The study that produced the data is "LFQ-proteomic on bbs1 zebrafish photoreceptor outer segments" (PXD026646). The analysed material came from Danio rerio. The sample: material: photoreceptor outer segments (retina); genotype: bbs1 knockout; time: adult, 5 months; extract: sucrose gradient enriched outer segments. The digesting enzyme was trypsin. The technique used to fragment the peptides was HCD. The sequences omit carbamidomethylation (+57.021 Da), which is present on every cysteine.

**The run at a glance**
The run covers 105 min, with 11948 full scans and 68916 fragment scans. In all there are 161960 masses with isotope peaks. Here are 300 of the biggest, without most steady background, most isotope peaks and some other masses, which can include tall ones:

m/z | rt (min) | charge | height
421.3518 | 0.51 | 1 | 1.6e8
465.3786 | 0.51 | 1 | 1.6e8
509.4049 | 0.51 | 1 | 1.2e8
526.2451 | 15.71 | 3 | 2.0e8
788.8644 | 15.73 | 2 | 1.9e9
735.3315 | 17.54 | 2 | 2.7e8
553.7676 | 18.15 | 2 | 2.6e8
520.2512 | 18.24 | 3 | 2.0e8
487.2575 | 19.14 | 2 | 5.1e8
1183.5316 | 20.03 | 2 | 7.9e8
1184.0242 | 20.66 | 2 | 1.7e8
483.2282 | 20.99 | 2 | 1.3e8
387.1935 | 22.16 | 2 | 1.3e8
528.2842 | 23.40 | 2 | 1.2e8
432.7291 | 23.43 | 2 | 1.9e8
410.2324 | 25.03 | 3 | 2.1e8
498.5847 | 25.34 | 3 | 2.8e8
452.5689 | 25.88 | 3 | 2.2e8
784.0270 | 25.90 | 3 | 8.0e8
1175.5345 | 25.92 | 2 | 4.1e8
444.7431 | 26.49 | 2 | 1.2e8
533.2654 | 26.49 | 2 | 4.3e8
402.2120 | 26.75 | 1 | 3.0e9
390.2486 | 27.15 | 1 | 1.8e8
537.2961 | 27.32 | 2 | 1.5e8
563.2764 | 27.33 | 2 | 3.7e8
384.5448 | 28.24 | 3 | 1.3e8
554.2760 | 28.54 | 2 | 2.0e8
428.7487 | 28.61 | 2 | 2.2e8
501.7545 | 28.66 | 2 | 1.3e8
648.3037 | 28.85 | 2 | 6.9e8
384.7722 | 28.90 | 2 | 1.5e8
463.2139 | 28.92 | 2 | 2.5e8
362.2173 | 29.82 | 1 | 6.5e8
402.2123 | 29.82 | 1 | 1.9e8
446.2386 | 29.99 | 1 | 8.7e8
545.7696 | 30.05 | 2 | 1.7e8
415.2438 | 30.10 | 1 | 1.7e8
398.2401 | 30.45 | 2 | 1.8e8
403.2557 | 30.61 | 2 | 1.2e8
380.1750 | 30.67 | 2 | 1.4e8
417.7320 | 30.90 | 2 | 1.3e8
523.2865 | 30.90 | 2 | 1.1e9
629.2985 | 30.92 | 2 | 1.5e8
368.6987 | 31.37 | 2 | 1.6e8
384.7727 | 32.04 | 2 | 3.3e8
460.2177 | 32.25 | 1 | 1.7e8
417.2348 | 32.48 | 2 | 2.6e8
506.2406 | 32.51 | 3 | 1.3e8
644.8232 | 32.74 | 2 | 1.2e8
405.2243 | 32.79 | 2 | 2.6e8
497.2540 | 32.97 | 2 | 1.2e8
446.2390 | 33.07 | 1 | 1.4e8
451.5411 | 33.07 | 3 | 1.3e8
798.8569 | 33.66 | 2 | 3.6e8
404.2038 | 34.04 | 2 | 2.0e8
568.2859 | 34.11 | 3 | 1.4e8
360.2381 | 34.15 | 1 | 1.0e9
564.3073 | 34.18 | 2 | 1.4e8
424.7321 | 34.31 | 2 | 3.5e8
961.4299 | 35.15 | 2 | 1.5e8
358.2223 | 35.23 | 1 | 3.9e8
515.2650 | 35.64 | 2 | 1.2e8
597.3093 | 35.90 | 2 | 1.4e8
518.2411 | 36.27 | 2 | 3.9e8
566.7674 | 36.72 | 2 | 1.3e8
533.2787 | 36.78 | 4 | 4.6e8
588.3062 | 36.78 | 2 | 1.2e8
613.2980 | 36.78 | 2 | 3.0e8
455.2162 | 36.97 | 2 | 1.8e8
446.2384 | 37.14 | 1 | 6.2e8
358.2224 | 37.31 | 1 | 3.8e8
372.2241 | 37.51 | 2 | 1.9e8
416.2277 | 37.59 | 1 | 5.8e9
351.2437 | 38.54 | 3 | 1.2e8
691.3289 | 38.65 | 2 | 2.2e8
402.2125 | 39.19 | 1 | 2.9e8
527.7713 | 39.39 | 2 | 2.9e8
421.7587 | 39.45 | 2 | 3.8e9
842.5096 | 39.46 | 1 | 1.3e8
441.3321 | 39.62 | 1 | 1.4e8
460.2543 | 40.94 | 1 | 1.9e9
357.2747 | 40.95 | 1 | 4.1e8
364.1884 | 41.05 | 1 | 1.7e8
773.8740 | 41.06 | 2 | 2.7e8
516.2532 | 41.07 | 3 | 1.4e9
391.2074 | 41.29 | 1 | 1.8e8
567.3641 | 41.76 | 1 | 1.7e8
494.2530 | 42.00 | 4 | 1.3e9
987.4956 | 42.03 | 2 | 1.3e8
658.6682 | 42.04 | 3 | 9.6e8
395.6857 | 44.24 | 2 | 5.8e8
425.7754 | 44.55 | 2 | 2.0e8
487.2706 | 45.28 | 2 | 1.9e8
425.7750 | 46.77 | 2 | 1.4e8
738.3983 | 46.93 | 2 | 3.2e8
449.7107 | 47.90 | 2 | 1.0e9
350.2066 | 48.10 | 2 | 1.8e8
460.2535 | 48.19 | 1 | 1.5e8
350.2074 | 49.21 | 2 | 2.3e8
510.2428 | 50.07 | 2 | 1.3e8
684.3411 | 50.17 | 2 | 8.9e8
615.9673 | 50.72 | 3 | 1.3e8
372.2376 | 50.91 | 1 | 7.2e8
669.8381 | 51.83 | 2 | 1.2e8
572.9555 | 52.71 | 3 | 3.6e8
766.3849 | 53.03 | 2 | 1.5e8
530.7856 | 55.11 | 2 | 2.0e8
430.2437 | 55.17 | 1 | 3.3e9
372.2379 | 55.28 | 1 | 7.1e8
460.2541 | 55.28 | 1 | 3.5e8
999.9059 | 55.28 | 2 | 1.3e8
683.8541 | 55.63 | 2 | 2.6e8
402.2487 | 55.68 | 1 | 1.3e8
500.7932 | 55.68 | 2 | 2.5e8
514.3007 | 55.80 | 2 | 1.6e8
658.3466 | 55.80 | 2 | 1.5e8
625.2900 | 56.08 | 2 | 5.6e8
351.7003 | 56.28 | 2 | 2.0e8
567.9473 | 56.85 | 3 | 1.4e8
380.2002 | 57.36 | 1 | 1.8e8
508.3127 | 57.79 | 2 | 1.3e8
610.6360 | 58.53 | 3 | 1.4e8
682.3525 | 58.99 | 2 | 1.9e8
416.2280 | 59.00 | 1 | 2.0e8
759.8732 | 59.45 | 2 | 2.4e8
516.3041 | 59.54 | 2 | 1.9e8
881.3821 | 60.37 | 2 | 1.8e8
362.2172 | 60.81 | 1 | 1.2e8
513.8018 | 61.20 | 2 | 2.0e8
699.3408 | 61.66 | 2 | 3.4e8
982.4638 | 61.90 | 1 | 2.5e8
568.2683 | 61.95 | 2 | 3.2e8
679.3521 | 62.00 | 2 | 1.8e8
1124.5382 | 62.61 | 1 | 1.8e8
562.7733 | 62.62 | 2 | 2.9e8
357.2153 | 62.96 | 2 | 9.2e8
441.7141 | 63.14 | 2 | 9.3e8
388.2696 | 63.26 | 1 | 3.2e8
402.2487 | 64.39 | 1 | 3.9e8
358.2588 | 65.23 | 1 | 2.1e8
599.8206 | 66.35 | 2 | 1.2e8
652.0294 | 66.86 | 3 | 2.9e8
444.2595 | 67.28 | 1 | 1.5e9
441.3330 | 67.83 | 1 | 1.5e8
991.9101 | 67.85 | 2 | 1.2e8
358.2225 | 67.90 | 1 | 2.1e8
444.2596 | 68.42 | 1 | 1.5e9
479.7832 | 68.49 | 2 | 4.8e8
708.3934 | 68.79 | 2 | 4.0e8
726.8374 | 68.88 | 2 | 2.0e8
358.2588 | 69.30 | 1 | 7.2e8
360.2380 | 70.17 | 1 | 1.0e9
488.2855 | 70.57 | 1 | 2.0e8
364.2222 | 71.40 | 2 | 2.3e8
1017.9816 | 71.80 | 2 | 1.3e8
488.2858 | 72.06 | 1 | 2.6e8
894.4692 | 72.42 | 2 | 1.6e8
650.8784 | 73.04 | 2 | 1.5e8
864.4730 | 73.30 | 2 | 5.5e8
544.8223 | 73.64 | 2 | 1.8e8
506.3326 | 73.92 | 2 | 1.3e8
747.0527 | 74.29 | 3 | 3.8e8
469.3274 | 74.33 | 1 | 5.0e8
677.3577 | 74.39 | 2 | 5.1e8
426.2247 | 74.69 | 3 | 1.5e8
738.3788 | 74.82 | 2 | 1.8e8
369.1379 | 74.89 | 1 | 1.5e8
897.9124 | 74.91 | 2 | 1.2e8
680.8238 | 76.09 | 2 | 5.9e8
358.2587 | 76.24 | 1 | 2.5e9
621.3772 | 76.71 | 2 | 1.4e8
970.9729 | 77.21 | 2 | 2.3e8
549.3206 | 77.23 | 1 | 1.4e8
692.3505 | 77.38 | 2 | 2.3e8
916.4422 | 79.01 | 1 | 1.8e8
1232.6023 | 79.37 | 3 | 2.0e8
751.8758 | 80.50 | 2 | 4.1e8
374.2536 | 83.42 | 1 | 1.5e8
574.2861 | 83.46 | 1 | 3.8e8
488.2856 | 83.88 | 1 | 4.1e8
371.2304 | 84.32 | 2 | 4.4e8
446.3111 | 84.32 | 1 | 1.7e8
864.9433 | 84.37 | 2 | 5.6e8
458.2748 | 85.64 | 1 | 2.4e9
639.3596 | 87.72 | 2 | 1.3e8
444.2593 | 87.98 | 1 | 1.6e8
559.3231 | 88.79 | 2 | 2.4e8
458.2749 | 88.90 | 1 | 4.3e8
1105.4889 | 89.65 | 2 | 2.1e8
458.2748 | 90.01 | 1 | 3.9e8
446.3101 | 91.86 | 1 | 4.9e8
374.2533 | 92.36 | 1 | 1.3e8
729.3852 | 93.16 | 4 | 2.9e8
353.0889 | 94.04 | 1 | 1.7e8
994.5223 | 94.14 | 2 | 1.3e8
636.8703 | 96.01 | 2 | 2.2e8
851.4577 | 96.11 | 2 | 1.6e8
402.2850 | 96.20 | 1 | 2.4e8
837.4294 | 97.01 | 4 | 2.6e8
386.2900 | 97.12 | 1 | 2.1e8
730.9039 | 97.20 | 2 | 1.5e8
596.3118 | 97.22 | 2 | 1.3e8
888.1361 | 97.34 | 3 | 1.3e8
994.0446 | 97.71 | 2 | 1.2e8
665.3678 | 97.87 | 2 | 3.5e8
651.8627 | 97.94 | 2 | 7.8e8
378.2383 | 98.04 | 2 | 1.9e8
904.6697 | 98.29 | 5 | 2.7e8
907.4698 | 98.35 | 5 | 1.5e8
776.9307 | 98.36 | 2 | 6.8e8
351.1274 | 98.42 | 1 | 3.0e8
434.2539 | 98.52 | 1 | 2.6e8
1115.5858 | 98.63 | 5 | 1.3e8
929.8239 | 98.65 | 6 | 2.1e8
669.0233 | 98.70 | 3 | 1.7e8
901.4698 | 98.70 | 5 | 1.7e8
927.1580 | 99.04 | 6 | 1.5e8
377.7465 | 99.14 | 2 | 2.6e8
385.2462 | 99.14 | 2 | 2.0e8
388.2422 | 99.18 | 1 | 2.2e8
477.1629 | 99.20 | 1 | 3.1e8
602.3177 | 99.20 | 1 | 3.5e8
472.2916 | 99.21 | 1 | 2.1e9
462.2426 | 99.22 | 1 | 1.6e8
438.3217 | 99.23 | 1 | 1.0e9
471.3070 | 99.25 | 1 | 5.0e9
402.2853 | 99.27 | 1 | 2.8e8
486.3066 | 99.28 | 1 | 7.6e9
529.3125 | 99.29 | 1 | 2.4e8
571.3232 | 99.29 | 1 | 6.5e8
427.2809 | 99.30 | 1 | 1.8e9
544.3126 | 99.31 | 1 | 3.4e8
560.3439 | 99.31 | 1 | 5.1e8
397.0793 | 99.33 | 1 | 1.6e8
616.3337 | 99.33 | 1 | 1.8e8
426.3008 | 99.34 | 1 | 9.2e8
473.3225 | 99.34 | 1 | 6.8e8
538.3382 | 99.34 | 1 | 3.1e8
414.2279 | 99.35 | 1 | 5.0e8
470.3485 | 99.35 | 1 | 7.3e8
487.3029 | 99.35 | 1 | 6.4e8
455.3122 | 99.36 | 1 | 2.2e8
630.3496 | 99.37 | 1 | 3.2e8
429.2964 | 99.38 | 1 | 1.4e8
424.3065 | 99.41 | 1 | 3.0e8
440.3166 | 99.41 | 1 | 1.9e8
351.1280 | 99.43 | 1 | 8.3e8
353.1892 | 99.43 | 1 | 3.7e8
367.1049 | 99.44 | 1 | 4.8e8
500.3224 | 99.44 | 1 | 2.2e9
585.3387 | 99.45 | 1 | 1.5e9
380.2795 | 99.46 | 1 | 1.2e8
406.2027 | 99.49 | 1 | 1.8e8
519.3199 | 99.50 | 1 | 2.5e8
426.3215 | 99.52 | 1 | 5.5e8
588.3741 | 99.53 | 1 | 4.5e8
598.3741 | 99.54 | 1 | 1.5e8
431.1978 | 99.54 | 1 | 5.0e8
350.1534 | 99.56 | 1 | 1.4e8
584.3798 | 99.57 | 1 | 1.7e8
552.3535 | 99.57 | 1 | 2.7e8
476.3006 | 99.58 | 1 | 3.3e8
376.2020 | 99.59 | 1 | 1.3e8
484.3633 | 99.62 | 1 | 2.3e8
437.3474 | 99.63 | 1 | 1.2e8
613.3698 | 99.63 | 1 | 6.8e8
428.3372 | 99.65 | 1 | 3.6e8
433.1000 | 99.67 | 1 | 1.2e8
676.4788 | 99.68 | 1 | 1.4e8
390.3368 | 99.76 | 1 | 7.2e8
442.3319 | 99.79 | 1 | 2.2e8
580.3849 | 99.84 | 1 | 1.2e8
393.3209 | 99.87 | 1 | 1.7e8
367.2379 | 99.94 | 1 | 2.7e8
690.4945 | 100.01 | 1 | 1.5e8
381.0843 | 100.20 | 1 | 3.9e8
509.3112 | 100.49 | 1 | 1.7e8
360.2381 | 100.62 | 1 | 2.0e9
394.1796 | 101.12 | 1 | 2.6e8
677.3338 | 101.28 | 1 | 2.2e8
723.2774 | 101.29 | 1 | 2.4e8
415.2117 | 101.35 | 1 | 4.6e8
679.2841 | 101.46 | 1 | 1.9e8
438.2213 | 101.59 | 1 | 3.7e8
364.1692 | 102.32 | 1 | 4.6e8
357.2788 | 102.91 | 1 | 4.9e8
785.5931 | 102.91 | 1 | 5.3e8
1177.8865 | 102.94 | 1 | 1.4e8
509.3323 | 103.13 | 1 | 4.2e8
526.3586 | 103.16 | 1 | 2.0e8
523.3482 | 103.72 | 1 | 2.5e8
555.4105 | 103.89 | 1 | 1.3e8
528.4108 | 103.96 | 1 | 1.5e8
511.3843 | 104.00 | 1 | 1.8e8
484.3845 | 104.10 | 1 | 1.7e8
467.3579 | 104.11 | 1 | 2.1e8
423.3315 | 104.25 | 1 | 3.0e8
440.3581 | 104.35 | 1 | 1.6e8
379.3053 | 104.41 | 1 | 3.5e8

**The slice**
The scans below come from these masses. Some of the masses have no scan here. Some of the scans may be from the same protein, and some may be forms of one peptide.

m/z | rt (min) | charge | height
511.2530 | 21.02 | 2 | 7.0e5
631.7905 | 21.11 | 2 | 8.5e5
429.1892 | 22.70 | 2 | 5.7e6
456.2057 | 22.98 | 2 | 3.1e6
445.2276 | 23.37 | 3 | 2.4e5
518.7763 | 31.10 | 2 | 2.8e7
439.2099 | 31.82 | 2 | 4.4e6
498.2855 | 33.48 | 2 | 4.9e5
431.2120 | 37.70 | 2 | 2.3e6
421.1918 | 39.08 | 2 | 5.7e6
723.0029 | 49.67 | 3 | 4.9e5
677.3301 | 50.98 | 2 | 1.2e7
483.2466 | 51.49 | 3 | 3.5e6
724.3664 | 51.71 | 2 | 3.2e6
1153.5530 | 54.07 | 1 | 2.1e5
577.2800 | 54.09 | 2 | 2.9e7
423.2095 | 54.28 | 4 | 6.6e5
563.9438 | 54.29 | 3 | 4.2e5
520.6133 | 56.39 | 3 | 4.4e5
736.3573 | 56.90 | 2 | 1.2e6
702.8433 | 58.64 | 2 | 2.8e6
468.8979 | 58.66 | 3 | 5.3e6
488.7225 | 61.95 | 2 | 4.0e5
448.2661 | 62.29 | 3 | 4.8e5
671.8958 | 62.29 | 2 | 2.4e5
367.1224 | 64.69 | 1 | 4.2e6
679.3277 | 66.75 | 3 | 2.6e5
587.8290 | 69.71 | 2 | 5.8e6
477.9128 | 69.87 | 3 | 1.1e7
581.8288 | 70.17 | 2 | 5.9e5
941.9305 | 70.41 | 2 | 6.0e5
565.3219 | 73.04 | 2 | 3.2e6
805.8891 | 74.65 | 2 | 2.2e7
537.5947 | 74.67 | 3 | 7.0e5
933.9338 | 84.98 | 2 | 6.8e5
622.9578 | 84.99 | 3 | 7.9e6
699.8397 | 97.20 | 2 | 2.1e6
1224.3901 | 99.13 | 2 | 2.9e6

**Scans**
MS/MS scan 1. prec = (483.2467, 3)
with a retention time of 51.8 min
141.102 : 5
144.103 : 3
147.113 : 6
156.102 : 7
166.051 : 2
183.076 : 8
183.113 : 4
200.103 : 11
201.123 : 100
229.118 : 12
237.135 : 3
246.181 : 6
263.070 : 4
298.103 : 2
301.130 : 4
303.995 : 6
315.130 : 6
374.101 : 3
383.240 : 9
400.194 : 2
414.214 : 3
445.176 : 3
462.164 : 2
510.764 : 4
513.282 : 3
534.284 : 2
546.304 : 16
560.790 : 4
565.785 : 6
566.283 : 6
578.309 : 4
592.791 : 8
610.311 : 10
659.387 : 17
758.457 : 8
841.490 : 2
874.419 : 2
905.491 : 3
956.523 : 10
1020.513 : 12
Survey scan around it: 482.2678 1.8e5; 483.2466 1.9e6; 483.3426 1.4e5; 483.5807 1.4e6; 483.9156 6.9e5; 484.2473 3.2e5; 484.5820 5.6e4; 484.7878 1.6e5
Best match: DIAQDM[+15.9949]VLYHVK 99%
From: Rod cGMP-specific 3',5'-cyclic phosphodiesterase subunit beta isoform X1 (pde6b, A0AC58IAR7)
Matched peaks: y1 (147.11); y2 (246.18); y3 (383.24); y4 (546.30); y5 (659.39); y6 (758.46); y7 (905.49); y8 (1020.51); y8++ (510.76); y10++ (610.31); b2 (229.12); y7-CH4SO (841.49); y8-CH4SO (956.52); y9-H2O++ (565.79); y9-NH3++ (566.28); y10-CH4SO++ (578.31); a2 (201.12); int AQ (200.10); int HV (237.14); int DM[+15.9949] (263.07); int YH (301.13); int AQD (315.13); int LYH (414.21); int AQDM[+15.9949] (462.16); int VLYH (513.28)

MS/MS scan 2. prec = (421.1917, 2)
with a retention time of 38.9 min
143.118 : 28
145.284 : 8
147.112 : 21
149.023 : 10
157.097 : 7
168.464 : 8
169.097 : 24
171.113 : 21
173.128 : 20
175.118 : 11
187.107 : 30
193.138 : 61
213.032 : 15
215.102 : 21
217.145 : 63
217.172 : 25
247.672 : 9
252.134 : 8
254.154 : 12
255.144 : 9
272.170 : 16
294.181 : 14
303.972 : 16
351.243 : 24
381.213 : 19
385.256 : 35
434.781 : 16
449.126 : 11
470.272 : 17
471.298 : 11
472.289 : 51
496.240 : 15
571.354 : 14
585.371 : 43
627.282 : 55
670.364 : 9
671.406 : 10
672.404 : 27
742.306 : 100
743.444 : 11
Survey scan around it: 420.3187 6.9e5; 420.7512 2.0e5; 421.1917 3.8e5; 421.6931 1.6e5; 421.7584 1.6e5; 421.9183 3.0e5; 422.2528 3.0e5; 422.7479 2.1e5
Best match: VDMDSFK 99%
From: Rod cGMP-specific 3',5'-cyclic phosphodiesterase subunit beta isoform X1 (pde6b, A0AC58IAR7)
Matched peaks: y1 (147.11); y2 (294.18); y3 (381.21); y4 (496.24); y5 (627.28); y6 (742.31); b2 (215.10); a2 (187.11)

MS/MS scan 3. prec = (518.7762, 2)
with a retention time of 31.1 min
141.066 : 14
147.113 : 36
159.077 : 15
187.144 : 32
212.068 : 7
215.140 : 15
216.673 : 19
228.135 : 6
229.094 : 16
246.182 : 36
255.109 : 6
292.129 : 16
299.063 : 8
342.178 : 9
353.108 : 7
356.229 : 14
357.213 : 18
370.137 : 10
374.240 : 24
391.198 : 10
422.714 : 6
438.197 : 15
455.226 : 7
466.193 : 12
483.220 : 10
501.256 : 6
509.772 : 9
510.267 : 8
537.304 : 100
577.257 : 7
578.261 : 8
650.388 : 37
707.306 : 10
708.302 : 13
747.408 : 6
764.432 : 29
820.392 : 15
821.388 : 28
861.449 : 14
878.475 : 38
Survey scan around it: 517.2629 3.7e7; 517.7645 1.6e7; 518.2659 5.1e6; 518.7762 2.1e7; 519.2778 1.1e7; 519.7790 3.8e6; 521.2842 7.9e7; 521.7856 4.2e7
Best match: GTNNLYQVK 99%
From: Rod cGMP-specific 3',5'-cyclic phosphodiesterase subunit beta isoform X1 (pde6b, A0AC58IAR7)
Matched peaks: y1 (147.11); y2 (246.18); y3 (374.24); y4 (537.30); y5 (650.39); y6 (764.43); y7 (878.48); b2 (159.08); y3-H2O (356.23); y3-NH3 (357.21); y6-NH3 (747.41); y7-NH3 (861.45); b2-H2O (141.07); b3-H2O (255.11); b4-NH3 (370.14); b5-NH3 (483.22); p-H2O++ (509.77); p-NH3++ (510.27); int NL (228.14); int NN (229.09); int YQ (292.13); int NNL (342.18); int NLY (391.20)

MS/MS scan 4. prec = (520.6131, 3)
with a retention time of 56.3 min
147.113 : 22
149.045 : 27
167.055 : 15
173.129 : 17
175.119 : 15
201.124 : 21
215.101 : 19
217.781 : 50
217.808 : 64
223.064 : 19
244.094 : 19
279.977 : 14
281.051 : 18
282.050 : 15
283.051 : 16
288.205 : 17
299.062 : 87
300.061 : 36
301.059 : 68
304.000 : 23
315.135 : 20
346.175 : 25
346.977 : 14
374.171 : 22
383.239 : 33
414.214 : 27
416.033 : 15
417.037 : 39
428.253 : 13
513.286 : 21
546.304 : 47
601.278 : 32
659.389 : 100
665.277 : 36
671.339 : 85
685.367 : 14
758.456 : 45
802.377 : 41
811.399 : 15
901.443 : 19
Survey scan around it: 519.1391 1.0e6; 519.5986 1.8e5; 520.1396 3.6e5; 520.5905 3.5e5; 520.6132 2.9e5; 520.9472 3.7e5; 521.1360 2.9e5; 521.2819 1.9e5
Compared with scan 1, the neutral mass is about 112.10 Da heavier. Recurring here: scan 1's y1, y3, y4, y5 and y6.
Best match: KDIAQDMVLYHVK 99%
From: Rod cGMP-specific 3',5'-cyclic phosphodiesterase subunit beta isoform X1 (pde6b, A0AC58IAR7)
Matched peaks: y1 (147.11); y3 (383.24); y4 (546.30); y5 (659.39); y6 (758.46); b4 (428.25); b6 (671.34); b7 (802.38); b8 (901.44); int LYH (414.21); int VLYH (513.29)

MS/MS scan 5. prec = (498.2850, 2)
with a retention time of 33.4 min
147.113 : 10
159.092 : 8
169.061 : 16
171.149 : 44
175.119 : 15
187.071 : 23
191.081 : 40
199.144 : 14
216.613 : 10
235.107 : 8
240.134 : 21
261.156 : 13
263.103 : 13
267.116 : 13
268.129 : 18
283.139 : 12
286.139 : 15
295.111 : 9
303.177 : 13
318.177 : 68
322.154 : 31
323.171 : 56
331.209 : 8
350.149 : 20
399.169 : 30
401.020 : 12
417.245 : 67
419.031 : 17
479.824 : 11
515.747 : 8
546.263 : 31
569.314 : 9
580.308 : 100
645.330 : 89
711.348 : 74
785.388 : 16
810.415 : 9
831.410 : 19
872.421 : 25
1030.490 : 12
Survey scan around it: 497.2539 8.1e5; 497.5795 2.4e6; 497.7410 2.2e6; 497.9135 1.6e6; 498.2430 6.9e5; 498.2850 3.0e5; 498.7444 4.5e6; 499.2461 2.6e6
Best match: unknown
Several fragments fit a peptide of similar m/z: EGVMYVGNK [z=2] - y1 (147.11); b2 (187.07); y2 (261.16); b3 (286.14); y3 (318.18); y4 (417.25); y5 (580.31); y6 (711.35); y7 (810.42)

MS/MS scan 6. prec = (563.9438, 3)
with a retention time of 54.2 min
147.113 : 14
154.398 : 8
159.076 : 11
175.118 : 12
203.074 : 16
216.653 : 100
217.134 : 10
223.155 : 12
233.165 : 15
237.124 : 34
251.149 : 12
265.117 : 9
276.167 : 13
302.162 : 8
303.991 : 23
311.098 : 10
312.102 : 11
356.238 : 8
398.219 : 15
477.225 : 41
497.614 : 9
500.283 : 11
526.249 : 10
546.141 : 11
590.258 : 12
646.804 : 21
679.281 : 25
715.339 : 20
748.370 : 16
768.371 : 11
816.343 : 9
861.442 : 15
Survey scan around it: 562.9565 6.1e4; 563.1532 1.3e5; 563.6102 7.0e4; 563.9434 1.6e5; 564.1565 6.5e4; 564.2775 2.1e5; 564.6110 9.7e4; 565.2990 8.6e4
Best match: IFHLSYLHNCETR 99%
From: Rod cGMP-specific 3',5'-cyclic phosphodiesterase subunit beta isoform X1 (pde6b, A0AC58IAR7)
Matched peaks: y1 (175.12); y2 (276.17); y5 (679.28); y6 (816.34); y9++ (590.26); y10++ (646.80); y11++ (715.34); y11+++ (477.23); y12+++ (526.25); b3 (398.22); a2 (233.17)

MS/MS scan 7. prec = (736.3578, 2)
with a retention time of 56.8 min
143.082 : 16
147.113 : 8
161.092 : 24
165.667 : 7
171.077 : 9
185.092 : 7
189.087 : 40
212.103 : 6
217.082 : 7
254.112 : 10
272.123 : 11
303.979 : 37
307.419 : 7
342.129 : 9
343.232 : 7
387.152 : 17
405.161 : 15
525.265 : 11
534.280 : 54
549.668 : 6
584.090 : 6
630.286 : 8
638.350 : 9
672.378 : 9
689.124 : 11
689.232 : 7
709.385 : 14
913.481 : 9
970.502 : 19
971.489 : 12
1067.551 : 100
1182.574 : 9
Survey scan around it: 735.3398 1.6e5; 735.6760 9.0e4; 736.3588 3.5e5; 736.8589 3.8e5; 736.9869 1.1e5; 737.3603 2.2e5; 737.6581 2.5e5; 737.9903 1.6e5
Best match: STTDPGGFALQSYK 99%
From: a variant or close relative of Putative monooxygenase p33MONOX (p33monox, A4QNZ7)
Matched peaks: y1 (147.11); y4 (525.27); y5 (638.35); y6 (709.39); y8 (913.48); y9 (970.50); y10 (1067.55); y10++ (534.28); y11 (1182.57); b2 (189.09); b4 (405.16); b2-H2O (171.08); b3-H2O (272.12); b4-H2O (387.15); a2 (161.09); int PGG (212.10); int TD (217.08)

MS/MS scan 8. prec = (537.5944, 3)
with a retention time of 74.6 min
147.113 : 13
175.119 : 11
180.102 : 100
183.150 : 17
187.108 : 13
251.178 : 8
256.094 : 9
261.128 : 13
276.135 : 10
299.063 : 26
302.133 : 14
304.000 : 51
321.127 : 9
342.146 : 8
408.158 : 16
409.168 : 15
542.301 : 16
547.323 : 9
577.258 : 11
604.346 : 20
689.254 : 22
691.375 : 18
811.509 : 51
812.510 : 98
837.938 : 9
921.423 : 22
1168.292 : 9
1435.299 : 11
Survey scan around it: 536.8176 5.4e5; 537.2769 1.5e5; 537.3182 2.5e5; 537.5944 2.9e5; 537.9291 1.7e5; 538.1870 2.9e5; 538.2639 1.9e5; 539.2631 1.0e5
Best match: FQTEALDDSGWTIK 99%
From: Rod cGMP-specific 3',5'-cyclic phosphodiesterase subunit beta isoform X1 (pde6b, A0AC58IAR7)
Matched peaks: y1 (147.11); y4 (547.32); y5 (604.35); y6 (691.38); y8 (921.42); b2 (276.14); b5 (577.26)

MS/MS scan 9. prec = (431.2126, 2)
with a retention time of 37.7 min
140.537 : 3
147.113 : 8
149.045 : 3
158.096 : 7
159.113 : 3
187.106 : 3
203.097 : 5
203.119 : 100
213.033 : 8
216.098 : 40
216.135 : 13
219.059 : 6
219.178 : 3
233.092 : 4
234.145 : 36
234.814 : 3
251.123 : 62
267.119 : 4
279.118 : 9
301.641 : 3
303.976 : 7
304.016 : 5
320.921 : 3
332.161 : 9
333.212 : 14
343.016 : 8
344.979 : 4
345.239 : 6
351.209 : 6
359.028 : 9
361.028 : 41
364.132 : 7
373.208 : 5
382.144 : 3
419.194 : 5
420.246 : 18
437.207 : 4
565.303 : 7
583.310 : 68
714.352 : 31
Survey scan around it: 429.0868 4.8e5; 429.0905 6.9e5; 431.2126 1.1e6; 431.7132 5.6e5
Best match: FMYSVSK 99%
From: Rod cGMP-specific 3',5'-cyclic phosphodiesterase subunit beta isoform X1 (pde6b, A0AC58IAR7)
Matched peaks: y1 (147.11); y2 (234.15); y3 (333.21); y4 (420.25); y5 (583.31); y6 (714.35); b2 (279.12); y2-H2O (216.14); y5-H2O (565.30); a2 (251.12); int SV-CO (159.11); int SV (187.11); int MYS-H2O (364.13); int MYS (382.14); int YSVS (437.21)

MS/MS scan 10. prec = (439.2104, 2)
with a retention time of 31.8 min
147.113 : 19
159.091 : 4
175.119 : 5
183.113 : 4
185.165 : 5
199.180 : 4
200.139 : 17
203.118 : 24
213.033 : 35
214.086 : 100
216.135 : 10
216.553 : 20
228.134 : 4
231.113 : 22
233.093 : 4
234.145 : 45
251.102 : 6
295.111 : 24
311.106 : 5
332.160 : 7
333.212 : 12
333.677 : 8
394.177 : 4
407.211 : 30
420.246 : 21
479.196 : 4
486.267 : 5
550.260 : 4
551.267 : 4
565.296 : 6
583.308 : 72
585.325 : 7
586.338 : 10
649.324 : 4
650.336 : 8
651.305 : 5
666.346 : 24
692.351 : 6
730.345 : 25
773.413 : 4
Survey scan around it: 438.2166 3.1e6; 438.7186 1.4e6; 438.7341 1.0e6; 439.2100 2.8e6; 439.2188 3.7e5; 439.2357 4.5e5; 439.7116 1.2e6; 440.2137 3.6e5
Against scan 9, the neutral mass is about 16.00 Da heavier. Shared peaks include scan 9's y1, y2, y3, y4 and y5. Shifted by that mass: scan 9's b2 to 295.11, y6 to 730.35.
Best match: FM[+15.9949]YSVSK 99%
From: Rod cGMP-specific 3',5'-cyclic phosphodiesterase subunit beta isoform X1 (pde6b, A0AC58IAR7)
Matched peaks: y1 (147.11); y2 (234.15); y3 (333.21); y4 (420.25); y5 (583.31); y6 (730.35); b2 (295.11); y2-H2O (216.14); y5-H2O (565.30); y6-CH4SO (666.35); b2-CH4SO (231.11); b3-CH4SO (394.18); p-CH4SO++ (407.21)

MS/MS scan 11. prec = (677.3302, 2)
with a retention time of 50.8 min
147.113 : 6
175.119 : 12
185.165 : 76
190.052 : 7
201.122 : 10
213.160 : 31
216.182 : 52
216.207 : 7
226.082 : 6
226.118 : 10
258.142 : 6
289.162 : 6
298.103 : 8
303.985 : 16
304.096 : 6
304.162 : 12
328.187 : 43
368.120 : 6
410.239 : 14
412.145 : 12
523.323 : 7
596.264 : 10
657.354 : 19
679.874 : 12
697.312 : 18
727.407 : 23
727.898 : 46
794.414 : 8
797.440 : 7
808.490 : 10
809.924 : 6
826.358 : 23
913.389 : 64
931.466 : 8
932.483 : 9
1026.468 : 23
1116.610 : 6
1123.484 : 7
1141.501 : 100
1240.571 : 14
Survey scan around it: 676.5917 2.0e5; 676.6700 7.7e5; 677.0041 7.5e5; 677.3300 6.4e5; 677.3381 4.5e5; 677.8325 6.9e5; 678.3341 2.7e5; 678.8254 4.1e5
Best match: IVDLSETYEER 99%
From: Rod cGMP-specific 3',5'-cyclic phosphodiesterase subunit beta isoform X1 (pde6b, A0AC58IAR7)
Matched peaks: y1 (175.12); y2 (304.16); y4 (596.26); y5 (697.31); y6 (826.36); y7 (913.39); y8 (1026.47); y9 (1141.50); y10 (1240.57); b2 (213.16); b3 (328.19); y9-H2O (1123.48); a2 (185.17); int LS (201.12)

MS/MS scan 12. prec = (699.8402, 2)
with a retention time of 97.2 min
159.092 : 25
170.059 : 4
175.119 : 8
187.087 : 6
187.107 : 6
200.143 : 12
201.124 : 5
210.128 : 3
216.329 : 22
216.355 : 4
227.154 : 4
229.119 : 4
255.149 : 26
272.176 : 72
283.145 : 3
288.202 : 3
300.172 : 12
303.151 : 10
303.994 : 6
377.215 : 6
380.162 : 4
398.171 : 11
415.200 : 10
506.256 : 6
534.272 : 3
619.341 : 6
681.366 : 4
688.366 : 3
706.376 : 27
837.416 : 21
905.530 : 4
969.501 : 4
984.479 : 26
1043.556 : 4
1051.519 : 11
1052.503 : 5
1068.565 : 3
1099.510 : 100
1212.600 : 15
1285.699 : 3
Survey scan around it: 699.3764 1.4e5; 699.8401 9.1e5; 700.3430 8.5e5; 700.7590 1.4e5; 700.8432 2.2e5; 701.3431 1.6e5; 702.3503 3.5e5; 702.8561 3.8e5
Best match: WIDFMSLETTR 99%
From: Rod cGMP-specific 3',5'-cyclic phosphodiesterase subunit beta isoform X1 (pde6b, A0AC58IAR7)
Matched peaks: y1 (175.12); y3 (377.22); y4 (506.26); y5 (619.34); y6 (706.38); y7 (837.42); y8 (984.48); y9 (1099.51); y10 (1212.60); b2 (300.17); b3 (415.20); y6-H2O (688.37); a2 (272.18); int SL (201.12); int ID (229.12); imm. W (159.09)

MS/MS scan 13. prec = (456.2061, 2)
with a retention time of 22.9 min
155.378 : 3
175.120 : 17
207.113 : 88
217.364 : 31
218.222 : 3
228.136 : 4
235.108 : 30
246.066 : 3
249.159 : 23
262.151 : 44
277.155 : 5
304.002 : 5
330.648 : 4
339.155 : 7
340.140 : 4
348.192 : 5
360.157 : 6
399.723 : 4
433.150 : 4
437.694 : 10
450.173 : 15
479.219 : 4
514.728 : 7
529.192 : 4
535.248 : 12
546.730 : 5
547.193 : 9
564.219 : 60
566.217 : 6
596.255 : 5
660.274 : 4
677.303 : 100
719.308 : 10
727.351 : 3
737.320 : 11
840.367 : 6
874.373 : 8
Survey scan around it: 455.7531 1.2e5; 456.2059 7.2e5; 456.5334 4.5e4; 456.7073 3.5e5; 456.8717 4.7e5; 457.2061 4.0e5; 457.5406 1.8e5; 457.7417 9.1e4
Best match: AYLNCDR 99%
From: Rod cGMP-specific 3',5'-cyclic phosphodiesterase subunit beta isoform X1 (pde6b, A0AC58IAR7)
Matched peaks: y1 (175.12); y3 (450.17); y4 (564.22); y5 (677.30); y5++ (339.16); y6 (840.37); b2 (235.11); b3 (348.19); y3-NH3 (433.15); y4-NH3 (547.19); y5-NH3 (660.27); a2 (207.11); int LN (228.14); int YL-CO (249.16); int YL (277.16)

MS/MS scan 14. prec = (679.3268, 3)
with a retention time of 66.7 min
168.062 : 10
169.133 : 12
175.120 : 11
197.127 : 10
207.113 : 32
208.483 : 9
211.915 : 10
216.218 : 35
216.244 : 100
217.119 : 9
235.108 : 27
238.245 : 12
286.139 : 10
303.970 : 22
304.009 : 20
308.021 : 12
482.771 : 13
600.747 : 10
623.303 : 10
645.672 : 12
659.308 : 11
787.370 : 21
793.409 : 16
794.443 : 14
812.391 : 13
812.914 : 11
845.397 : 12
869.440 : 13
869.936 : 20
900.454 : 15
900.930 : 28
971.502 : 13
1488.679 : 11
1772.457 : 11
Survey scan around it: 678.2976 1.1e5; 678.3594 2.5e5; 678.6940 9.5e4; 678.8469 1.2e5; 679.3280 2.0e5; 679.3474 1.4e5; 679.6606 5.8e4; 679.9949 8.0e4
Best match: AYLNCDRYSVGLLDM[+15.9949]TK at M+1 90%
From: Rod cGMP-specific 3',5'-cyclic phosphodiesterase subunit beta isoform X1 (pde6b, A0AC58IAR7)
Matched peaks: y5 (623.30); y7 (793.41); y13++ (787.37); y15++ (900.93); b2 (235.11); a2 (207.11)

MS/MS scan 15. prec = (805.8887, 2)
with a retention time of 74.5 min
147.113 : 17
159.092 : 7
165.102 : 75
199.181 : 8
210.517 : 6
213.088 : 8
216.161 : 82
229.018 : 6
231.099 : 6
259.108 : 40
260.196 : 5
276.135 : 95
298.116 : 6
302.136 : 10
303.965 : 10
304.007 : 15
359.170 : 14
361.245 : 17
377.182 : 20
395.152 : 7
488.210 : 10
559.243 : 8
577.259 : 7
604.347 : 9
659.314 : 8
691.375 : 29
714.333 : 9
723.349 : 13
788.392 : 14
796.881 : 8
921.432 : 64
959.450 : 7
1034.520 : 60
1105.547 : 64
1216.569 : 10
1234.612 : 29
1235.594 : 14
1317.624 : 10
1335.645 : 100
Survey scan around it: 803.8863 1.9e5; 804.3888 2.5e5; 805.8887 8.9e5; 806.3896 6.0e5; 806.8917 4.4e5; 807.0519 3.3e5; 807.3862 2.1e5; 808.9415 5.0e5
The same neutral mass as scan 8, at another charge and at about the same time. Shared peaks include scan 8's b2, b5, y1, y5, y6 and y8.
Best match: FQTEALDDSGWTIK 99%
From: Rod cGMP-specific 3',5'-cyclic phosphodiesterase subunit beta isoform X1 (pde6b, A0AC58IAR7)
Matched peaks: y1 (147.11); y2 (260.20); y3 (361.25); y5 (604.35); y6 (691.38); y8 (921.43); y9 (1034.52); y10 (1105.55); y11 (1234.61); y12 (1335.65); b2 (276.14); b3 (377.18); b5 (577.26); y7-H2O (788.39); y11-H2O (1216.57); y12-H2O (1317.62); y12-H2O++ (659.31); y13-H2O++ (723.35); b2-NH3 (259.11); b3-H2O (359.17); b4-H2O (488.21); p-H2O++ (796.88); int TE-H2O (213.09); int TE (231.10); int TEA (302.14); imm. W (159.09)

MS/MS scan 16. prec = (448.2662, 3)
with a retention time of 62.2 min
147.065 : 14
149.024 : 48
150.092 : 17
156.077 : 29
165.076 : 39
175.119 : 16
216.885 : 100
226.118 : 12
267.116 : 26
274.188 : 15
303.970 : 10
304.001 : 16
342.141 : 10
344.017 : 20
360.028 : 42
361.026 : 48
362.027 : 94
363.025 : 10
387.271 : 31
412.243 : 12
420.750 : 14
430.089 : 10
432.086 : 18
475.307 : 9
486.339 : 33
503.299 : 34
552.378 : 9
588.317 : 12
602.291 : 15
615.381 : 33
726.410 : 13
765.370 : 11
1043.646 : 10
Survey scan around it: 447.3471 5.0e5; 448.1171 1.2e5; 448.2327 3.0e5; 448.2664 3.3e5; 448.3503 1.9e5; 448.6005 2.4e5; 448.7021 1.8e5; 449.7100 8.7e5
Best match: KFQVPQEVLVR 99%
From: Rod cGMP-specific 3',5'-cyclic phosphodiesterase subunit beta isoform X1 (pde6b, A0AC58IAR7)
Matched peaks: y1 (175.12); y2 (274.19); y3 (387.27); y4 (486.34); y5 (615.38); y7++ (420.75); b4 (503.30); y6-NH3 (726.41)

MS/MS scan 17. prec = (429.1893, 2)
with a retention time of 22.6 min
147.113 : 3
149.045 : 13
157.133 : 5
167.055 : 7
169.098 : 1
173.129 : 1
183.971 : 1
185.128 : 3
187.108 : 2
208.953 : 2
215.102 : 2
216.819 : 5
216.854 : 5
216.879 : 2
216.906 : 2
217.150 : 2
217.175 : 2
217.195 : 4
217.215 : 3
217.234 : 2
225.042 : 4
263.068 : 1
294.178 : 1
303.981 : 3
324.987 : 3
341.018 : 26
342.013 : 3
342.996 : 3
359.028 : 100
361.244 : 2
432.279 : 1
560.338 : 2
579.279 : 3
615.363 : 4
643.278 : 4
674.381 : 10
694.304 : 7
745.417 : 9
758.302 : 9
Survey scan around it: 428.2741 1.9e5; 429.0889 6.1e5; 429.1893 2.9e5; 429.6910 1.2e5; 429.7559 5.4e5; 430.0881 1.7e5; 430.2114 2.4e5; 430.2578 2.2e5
Relative to scan 2, the neutral mass is about 16.00 Da heavier. Recurring here: scan 2's b2, y1 and y2. Moved by the same mass: that scan's y5 to 643.28, y6 to 758.30.
Best match: VDM[+15.9949]DSFK 90%
From: Rod cGMP-specific 3',5'-cyclic phosphodiesterase subunit beta isoform X1 (pde6b, A0AC58IAR7)
Matched peaks: y1 (147.11); y2 (294.18); y5 (643.28); y6 (758.30); b2 (215.10); y5-CH4SO (579.28); y6-CH4SO (694.30); a2 (187.11)
Likely also present: LANQATLK [z=2] - b2 (185.13); y3 (361.24); y4 (432.28); y5 (560.34); y6 (674.38); y7 (745.42)

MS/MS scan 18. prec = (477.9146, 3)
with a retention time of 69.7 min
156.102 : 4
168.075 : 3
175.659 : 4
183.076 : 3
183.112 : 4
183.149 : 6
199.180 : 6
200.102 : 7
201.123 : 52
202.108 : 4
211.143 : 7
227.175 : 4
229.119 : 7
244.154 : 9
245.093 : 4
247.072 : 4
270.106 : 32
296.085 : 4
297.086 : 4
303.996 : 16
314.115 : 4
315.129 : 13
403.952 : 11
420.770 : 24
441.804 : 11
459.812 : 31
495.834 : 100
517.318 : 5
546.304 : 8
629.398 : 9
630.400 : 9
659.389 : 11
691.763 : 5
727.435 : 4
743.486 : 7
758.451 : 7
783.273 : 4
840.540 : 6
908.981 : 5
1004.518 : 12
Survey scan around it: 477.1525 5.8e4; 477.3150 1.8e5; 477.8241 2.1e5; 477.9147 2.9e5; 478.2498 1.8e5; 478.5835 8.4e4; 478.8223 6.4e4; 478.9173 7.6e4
Relative to scan 1, the neutral mass is about 16.00 Da lighter. Shared peaks include that scan's b2, y4, y5 and y6. Moved by the same mass: that scan's y8 to 1004.52.
Best match: DIAQDMVLYHVK 90%
From: Rod cGMP-specific 3',5'-cyclic phosphodiesterase subunit beta isoform X1 (pde6b, A0AC58IAR7)
Matched peaks: y4 (546.30); y5 (659.39); y6 (758.45); y8 (1004.52); b2 (229.12); a2 (201.12); int AQD (315.13)

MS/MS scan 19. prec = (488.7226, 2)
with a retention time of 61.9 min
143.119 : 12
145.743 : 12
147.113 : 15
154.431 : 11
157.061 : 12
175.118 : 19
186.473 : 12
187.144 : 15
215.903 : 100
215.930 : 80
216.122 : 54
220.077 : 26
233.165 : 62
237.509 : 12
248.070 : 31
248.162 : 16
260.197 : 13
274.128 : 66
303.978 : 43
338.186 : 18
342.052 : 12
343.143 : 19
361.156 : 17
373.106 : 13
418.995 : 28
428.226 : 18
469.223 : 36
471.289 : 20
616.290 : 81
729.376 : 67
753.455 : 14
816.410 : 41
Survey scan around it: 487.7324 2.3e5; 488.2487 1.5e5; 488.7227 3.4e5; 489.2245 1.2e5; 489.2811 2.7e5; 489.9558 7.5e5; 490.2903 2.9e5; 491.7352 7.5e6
Best match: CSLFMYR 99%
From: Rod cGMP-specific 3',5'-cyclic phosphodiesterase subunit beta isoform X1 (pde6b, A0AC58IAR7)
Matched peaks: y1 (175.12); y2 (338.19); y3 (469.22); y4 (616.29); y5 (729.38); y6 (816.41); b2 (248.07); b3 (361.16); b3-H2O (343.14); a2 (220.08)

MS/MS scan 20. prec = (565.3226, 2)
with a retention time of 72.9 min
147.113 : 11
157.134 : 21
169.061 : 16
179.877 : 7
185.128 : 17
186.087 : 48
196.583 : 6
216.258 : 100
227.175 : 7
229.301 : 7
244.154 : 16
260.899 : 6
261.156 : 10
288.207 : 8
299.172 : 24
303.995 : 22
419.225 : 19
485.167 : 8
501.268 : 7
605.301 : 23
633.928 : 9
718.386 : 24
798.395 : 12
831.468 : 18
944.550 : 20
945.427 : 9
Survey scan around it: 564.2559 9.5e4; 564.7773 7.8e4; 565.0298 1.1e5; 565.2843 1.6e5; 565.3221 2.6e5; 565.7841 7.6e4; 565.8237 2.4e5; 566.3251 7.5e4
Best match: GQLLLWSANK 99%
From: Rod cGMP-specific 3',5'-cyclic phosphodiesterase subunit beta isoform X1 (pde6b, A0AC58IAR7)
Matched peaks: y1 (147.11); y2 (261.16); y4 (419.23); y5 (605.30); y6 (718.39); y7 (831.47); y8 (944.55); b2 (186.09); b3 (299.17); b2-NH3 (169.06); int LL (227.18)

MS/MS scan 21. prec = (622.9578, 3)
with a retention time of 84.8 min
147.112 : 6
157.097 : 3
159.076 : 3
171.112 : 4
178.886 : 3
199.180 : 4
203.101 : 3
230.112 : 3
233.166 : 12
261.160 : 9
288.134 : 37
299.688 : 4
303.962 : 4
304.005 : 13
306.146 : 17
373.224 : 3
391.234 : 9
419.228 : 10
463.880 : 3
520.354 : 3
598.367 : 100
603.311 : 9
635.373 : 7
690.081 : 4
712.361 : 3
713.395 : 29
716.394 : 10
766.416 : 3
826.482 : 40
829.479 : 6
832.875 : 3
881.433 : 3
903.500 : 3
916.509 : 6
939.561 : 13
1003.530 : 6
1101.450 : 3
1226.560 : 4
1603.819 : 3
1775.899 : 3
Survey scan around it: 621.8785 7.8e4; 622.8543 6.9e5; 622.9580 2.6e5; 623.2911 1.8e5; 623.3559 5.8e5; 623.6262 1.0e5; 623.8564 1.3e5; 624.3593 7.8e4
Best match: TTGPHFTDEDMDLFLK 90%
From: Rod cGMP-specific 3',5'-cyclic phosphodiesterase subunit beta isoform X1 (pde6b, A0AC58IAR7)
Matched peaks: y1 (147.11); y4 (520.35); y5 (635.37); y6 (766.42); y7 (881.43); y10 (1226.56); y14++ (832.88); b2 (203.10); b10 (1101.45)

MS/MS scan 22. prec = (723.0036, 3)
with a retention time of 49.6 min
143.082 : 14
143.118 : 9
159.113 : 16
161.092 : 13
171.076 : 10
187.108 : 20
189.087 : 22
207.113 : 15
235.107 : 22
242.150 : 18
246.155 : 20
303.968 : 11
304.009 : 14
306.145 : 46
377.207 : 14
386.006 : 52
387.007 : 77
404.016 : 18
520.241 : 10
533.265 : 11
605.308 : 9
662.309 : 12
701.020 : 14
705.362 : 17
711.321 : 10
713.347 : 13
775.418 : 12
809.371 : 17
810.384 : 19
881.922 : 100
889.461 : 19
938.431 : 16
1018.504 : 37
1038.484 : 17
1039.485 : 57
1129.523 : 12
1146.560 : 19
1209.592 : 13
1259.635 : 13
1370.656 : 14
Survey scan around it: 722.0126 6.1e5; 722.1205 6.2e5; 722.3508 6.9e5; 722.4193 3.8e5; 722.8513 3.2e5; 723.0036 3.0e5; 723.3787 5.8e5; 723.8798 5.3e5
Best match: STTDPGTHPDTSGGFALQSYK 60%
From: Putative monooxygenase p33MONOX (p33monox, A4QNZ7), if the peptide is right
Matched peaks: y13 (1370.66); y17++ (881.92); b2 (189.09); b2-H2O (171.08); a2 (161.09)
Likely also present: YAAVTQFEATDAR [z=2] - b2 (235.11); y2 (246.16); b3 (306.15); y5 (533.27); y6 (662.31); y9 (1038.48)

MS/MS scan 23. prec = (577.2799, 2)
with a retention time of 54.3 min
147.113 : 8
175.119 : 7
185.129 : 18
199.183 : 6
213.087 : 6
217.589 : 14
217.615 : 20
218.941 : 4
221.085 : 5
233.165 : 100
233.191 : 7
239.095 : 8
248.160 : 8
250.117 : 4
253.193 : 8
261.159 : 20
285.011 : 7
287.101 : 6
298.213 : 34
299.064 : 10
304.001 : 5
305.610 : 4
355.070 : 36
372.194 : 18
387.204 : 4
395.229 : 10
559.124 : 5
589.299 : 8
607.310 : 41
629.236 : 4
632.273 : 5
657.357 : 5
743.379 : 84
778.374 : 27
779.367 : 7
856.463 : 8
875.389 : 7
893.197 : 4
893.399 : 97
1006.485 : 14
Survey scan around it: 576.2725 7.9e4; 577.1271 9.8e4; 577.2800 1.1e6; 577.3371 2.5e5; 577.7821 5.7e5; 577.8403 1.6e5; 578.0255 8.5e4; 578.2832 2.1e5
Best match: FLDGNPDFTK 99%
From: Rod cGMP-specific 3',5'-cyclic phosphodiesterase subunit beta isoform X1 (pde6b, A0AC58IAR7)
Matched peaks: y1 (147.11); y2 (248.16); y3 (395.23); y5 (607.31); y7 (778.37); y8 (893.40); y9 (1006.49); b2 (261.16); y5-H2O (589.30); y8-H2O (875.39); a2 (233.17); int PD (213.09); int DGN (287.10)

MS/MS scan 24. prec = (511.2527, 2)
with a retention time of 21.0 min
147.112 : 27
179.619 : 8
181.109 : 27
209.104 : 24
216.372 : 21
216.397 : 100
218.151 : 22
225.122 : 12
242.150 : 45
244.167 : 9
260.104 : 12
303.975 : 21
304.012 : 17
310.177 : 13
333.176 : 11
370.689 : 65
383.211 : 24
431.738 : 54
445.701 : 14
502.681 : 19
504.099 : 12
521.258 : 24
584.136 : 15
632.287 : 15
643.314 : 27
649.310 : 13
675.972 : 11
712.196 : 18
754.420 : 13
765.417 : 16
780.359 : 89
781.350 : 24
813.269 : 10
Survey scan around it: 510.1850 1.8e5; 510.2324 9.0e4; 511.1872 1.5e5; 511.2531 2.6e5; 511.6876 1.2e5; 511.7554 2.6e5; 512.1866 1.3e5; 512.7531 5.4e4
Best match: LQMQSTDAK 99%
From: Putative monooxygenase p33MONOX (p33monox, A4QNZ7)
Matched peaks: y1 (147.11); y2 (218.15); y3 (333.18); y5 (521.26); y6 (649.31); y7 (780.36); b2 (242.15); y4-NH3++ (209.10); y6-NH3 (632.29); y8-H2O++ (445.70); b2-NH3 (225.12)

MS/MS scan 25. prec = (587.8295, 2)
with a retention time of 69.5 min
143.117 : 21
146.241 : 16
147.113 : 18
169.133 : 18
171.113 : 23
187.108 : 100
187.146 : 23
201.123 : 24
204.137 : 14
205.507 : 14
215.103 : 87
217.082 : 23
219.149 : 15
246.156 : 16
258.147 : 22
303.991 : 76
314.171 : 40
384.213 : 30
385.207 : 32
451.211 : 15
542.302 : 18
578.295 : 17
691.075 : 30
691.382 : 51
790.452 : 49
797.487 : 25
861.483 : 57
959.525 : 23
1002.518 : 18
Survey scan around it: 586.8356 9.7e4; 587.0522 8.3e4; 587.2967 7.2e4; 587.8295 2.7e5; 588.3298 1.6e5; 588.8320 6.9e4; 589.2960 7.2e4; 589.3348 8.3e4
Best match: DVVAVIM[+15.9949]AVNK 99%
From: Rod cGMP-specific 3',5'-cyclic phosphodiesterase subunit beta isoform X1 (pde6b, A0AC58IAR7)
Matched peaks: y1 (147.11); y5 (578.30); y6 (691.38); y7 (790.45); y8 (861.48); b2 (215.10); b3 (314.17); b4 (385.21); y8-CH4SO (797.49); a2 (187.11); int VA-CO (143.12); int VA (171.11)

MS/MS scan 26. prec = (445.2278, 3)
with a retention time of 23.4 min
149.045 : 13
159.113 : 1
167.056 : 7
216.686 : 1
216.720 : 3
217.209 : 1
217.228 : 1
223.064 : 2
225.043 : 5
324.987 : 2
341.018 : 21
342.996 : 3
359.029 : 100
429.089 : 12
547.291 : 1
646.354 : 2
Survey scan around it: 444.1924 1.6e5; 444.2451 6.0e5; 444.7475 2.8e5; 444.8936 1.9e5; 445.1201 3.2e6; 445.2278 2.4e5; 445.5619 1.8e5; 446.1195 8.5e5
Best match: unidentified

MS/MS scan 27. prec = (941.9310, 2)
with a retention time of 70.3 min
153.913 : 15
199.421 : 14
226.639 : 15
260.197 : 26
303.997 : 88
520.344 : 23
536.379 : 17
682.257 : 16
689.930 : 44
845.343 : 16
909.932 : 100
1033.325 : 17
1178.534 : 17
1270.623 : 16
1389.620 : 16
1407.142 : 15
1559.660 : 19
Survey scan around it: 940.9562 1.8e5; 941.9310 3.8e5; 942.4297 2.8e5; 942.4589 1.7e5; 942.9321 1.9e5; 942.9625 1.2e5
Best match: TTGPHFTDEDM[+15.9949]DLFLK 60%
From: Rod cGMP-specific 3',5'-cyclic phosphodiesterase subunit beta isoform X1 (pde6b, A0AC58IAR7), if the peptide is right
Matched peaks: y2 (260.20); y4 (520.34); y11 (1389.62); b12++ (682.26); b14-CH4SO (1559.66); p-CH4SO++ (909.93)

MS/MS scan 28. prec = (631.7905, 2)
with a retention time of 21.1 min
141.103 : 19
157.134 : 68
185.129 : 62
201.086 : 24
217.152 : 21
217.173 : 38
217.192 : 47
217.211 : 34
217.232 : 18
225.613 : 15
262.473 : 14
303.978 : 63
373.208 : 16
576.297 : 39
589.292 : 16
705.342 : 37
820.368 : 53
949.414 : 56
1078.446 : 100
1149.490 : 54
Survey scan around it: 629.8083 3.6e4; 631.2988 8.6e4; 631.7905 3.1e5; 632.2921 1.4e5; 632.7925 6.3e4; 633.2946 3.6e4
Best match: LAEEDESEGGVK 99%
From: Putative monooxygenase p33MONOX (p33monox, A4QNZ7)
Matched peaks: y6 (576.30); y7 (705.34); y8 (820.37); y9 (949.41); y10 (1078.45); y11 (1149.49); b2 (185.13); a2 (157.13); int AE (201.09)

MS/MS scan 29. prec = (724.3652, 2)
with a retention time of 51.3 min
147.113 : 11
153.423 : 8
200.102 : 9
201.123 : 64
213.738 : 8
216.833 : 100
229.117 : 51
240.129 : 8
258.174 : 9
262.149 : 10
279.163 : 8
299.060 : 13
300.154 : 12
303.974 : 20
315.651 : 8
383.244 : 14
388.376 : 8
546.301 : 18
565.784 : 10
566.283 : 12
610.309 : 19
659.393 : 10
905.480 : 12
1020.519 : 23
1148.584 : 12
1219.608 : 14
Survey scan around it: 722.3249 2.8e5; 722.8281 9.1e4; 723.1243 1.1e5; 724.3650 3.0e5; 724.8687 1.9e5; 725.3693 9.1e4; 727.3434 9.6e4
Same neutral mass as scan 1, at another charge. The peaks in common include scan 1's b2, y1, y3, y4, y5, y7, y8 and y10++.
Best match: DIAQDM[+15.9949]VLYHVK 99%
From: Rod cGMP-specific 3',5'-cyclic phosphodiesterase subunit beta isoform X1 (pde6b, A0AC58IAR7)
Matched peaks: y1 (147.11); y3 (383.24); y4 (546.30); y5 (659.39); y7 (905.48); y8 (1020.52); y9 (1148.58); y10 (1219.61); y10++ (610.31); b2 (229.12); b3 (300.15); y9-H2O++ (565.78); y9-NH3++ (566.28); a2 (201.12); int AQ (200.10)

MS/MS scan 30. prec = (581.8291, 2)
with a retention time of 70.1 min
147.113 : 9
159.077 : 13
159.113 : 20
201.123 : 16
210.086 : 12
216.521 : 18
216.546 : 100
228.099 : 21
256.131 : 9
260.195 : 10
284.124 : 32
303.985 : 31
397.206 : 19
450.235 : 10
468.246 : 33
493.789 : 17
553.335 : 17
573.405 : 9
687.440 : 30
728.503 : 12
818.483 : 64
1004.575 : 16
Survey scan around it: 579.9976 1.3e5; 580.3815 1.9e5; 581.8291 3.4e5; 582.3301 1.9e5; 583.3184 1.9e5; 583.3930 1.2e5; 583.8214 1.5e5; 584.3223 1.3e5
Best match: ASSVMNSLIIK 99%
From: Putative monooxygenase p33MONOX (p33monox, A4QNZ7)
Matched peaks: y1 (147.11); y2 (260.20); y5 (573.41); y6 (687.44); y7 (818.48); y9 (1004.58); b2 (159.08); y9-H2O++ (493.79); b3-H2O (228.10)

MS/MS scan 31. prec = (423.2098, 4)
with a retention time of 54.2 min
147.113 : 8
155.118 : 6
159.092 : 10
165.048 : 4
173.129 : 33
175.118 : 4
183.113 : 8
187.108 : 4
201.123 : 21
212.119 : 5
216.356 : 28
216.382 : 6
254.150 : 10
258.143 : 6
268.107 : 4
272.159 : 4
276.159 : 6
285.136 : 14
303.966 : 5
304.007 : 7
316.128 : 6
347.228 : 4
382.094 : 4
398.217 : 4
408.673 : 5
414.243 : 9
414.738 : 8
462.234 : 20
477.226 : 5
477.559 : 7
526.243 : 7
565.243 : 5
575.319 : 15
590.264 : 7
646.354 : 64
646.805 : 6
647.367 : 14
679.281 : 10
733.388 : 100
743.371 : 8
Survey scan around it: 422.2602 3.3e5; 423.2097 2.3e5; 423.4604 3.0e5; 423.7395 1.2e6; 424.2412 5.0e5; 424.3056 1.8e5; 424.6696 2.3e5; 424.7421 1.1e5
Same neutral mass as scan 6, in a different charge state and at about the same time. Recurring here: scan 6's b3, y1, y5, y9++, y10++, y11+++ and y12+++.
Best match: IFHLSYLHNCETR 90%
From: Rod cGMP-specific 3',5'-cyclic phosphodiesterase subunit beta isoform X1 (pde6b, A0AC58IAR7)
Matched peaks: y1 (175.12); y4 (565.24); y5 (679.28); y6++ (408.67); y9++ (590.26); y10++ (646.81); y11+++ (477.23); y12+++ (526.24); b3 (398.22); y11+++ M+1 (477.56)

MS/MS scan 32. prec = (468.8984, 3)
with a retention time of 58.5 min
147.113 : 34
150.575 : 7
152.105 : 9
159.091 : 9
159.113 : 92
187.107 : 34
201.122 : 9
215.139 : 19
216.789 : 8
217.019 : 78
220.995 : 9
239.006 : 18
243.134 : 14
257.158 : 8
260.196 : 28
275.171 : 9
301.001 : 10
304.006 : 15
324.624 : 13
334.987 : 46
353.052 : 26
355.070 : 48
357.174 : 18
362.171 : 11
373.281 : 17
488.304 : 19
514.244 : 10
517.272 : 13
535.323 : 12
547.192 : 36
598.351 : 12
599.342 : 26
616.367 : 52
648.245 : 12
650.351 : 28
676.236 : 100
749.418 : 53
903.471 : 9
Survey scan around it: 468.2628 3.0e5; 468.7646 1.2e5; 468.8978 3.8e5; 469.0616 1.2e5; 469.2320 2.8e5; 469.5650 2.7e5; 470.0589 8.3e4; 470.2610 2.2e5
Best match: CRDDEIQDILK 99%
From: Rod cGMP-specific 3',5'-cyclic phosphodiesterase subunit beta isoform X1 (pde6b, A0AC58IAR7)
Matched peaks: y1 (147.11); y2 (260.20); y3 (373.28); y4 (488.30); y5 (616.37); b4 (547.19); b5 (676.24); y5-H2O (598.35); y5-NH3 (599.34); a5 (648.25); int IQD (357.17)

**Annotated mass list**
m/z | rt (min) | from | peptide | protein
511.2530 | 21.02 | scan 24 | LQMQSTDAK | p33monox
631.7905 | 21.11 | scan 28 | LAEEDESEGGVK | p33monox
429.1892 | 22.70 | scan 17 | VDM[+15.9949]DSFK | pde6b
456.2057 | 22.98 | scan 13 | AYLNCDR | pde6b
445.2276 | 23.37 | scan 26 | no label | -
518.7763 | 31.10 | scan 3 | GTNNLYQVK | pde6b
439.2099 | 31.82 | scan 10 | FM[+15.9949]YSVSK | pde6b
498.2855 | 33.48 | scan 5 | no label | -
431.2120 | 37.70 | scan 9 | FMYSVSK | pde6b
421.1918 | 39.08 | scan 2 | VDMDSFK | pde6b
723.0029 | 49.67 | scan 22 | STTDPGTHPDTSGGFALQSYK (uncertain) | p33monox, if the peptide is right
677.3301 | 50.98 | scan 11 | IVDLSETYEER | pde6b
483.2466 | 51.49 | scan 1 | DIAQDM[+15.9949]VLYHVK | pde6b
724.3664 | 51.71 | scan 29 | DIAQDM[+15.9949]VLYHVK | pde6b
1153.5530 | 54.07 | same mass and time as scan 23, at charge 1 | FLDGNPDFTK | pde6b
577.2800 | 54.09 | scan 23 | FLDGNPDFTK | pde6b
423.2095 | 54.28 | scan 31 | IFHLSYLHNCETR | pde6b
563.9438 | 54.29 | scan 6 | IFHLSYLHNCETR | pde6b
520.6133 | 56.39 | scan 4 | KDIAQDMVLYHVK | pde6b
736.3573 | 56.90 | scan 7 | STTDPGGFALQSYK | a variant or close relative of p33monox
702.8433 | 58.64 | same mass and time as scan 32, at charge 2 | CRDDEIQDILK | pde6b
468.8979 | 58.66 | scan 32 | CRDDEIQDILK | pde6b
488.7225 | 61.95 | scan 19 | CSLFMYR | pde6b
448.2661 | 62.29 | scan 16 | KFQVPQEVLVR | pde6b
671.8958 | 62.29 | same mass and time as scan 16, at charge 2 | KFQVPQEVLVR | pde6b
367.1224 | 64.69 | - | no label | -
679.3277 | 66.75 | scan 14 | AYLNCDRYSVGLLDM[+15.9949]TK at M+1 | pde6b
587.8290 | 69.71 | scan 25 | DVVAVIM[+15.9949]AVNK | pde6b
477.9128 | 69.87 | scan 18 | DIAQDMVLYHVK | pde6b
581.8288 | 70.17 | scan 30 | ASSVMNSLIIK | p33monox
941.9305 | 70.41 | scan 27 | TTGPHFTDEDM[+15.9949]DLFLK (uncertain) | pde6b, if the peptide is right
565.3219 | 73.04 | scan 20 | GQLLLWSANK | pde6b
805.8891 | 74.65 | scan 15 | FQTEALDDSGWTIK | pde6b
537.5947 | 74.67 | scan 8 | FQTEALDDSGWTIK | pde6b
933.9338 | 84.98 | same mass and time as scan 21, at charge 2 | TTGPHFTDEDMDLFLK | pde6b
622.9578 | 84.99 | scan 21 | TTGPHFTDEDMDLFLK | pde6b
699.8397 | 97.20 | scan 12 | WIDFMSLETTR | pde6b
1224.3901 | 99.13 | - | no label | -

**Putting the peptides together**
- Scans 1, 2, 3, 4, 6, 8, 9, 10, 11, 12, 13, 14, 15, 16, 17, 18, 19, 20, 21, 23, 25, 29, 31 and 32: 18 peptides of Rod cGMP-specific 3',5'-cyclic phosphodiesterase subunit beta isoform X1 (pde6b, A0AC58IAR7). These scans cover residues 11-20, 43-49, 93-99, 186-212, 223-235, 237-246, 267-283, 369-382, 446-469, 533-550, 604-612, 683-693 and 696-706 of its 912 residues. Scan 27 may belong here too.
- Scans 7, 24, 28 and 30: 4 peptides of Putative monooxygenase p33MONOX (p33monox, A4QNZ7) or of its close relatives. Scan 22 may belong here too.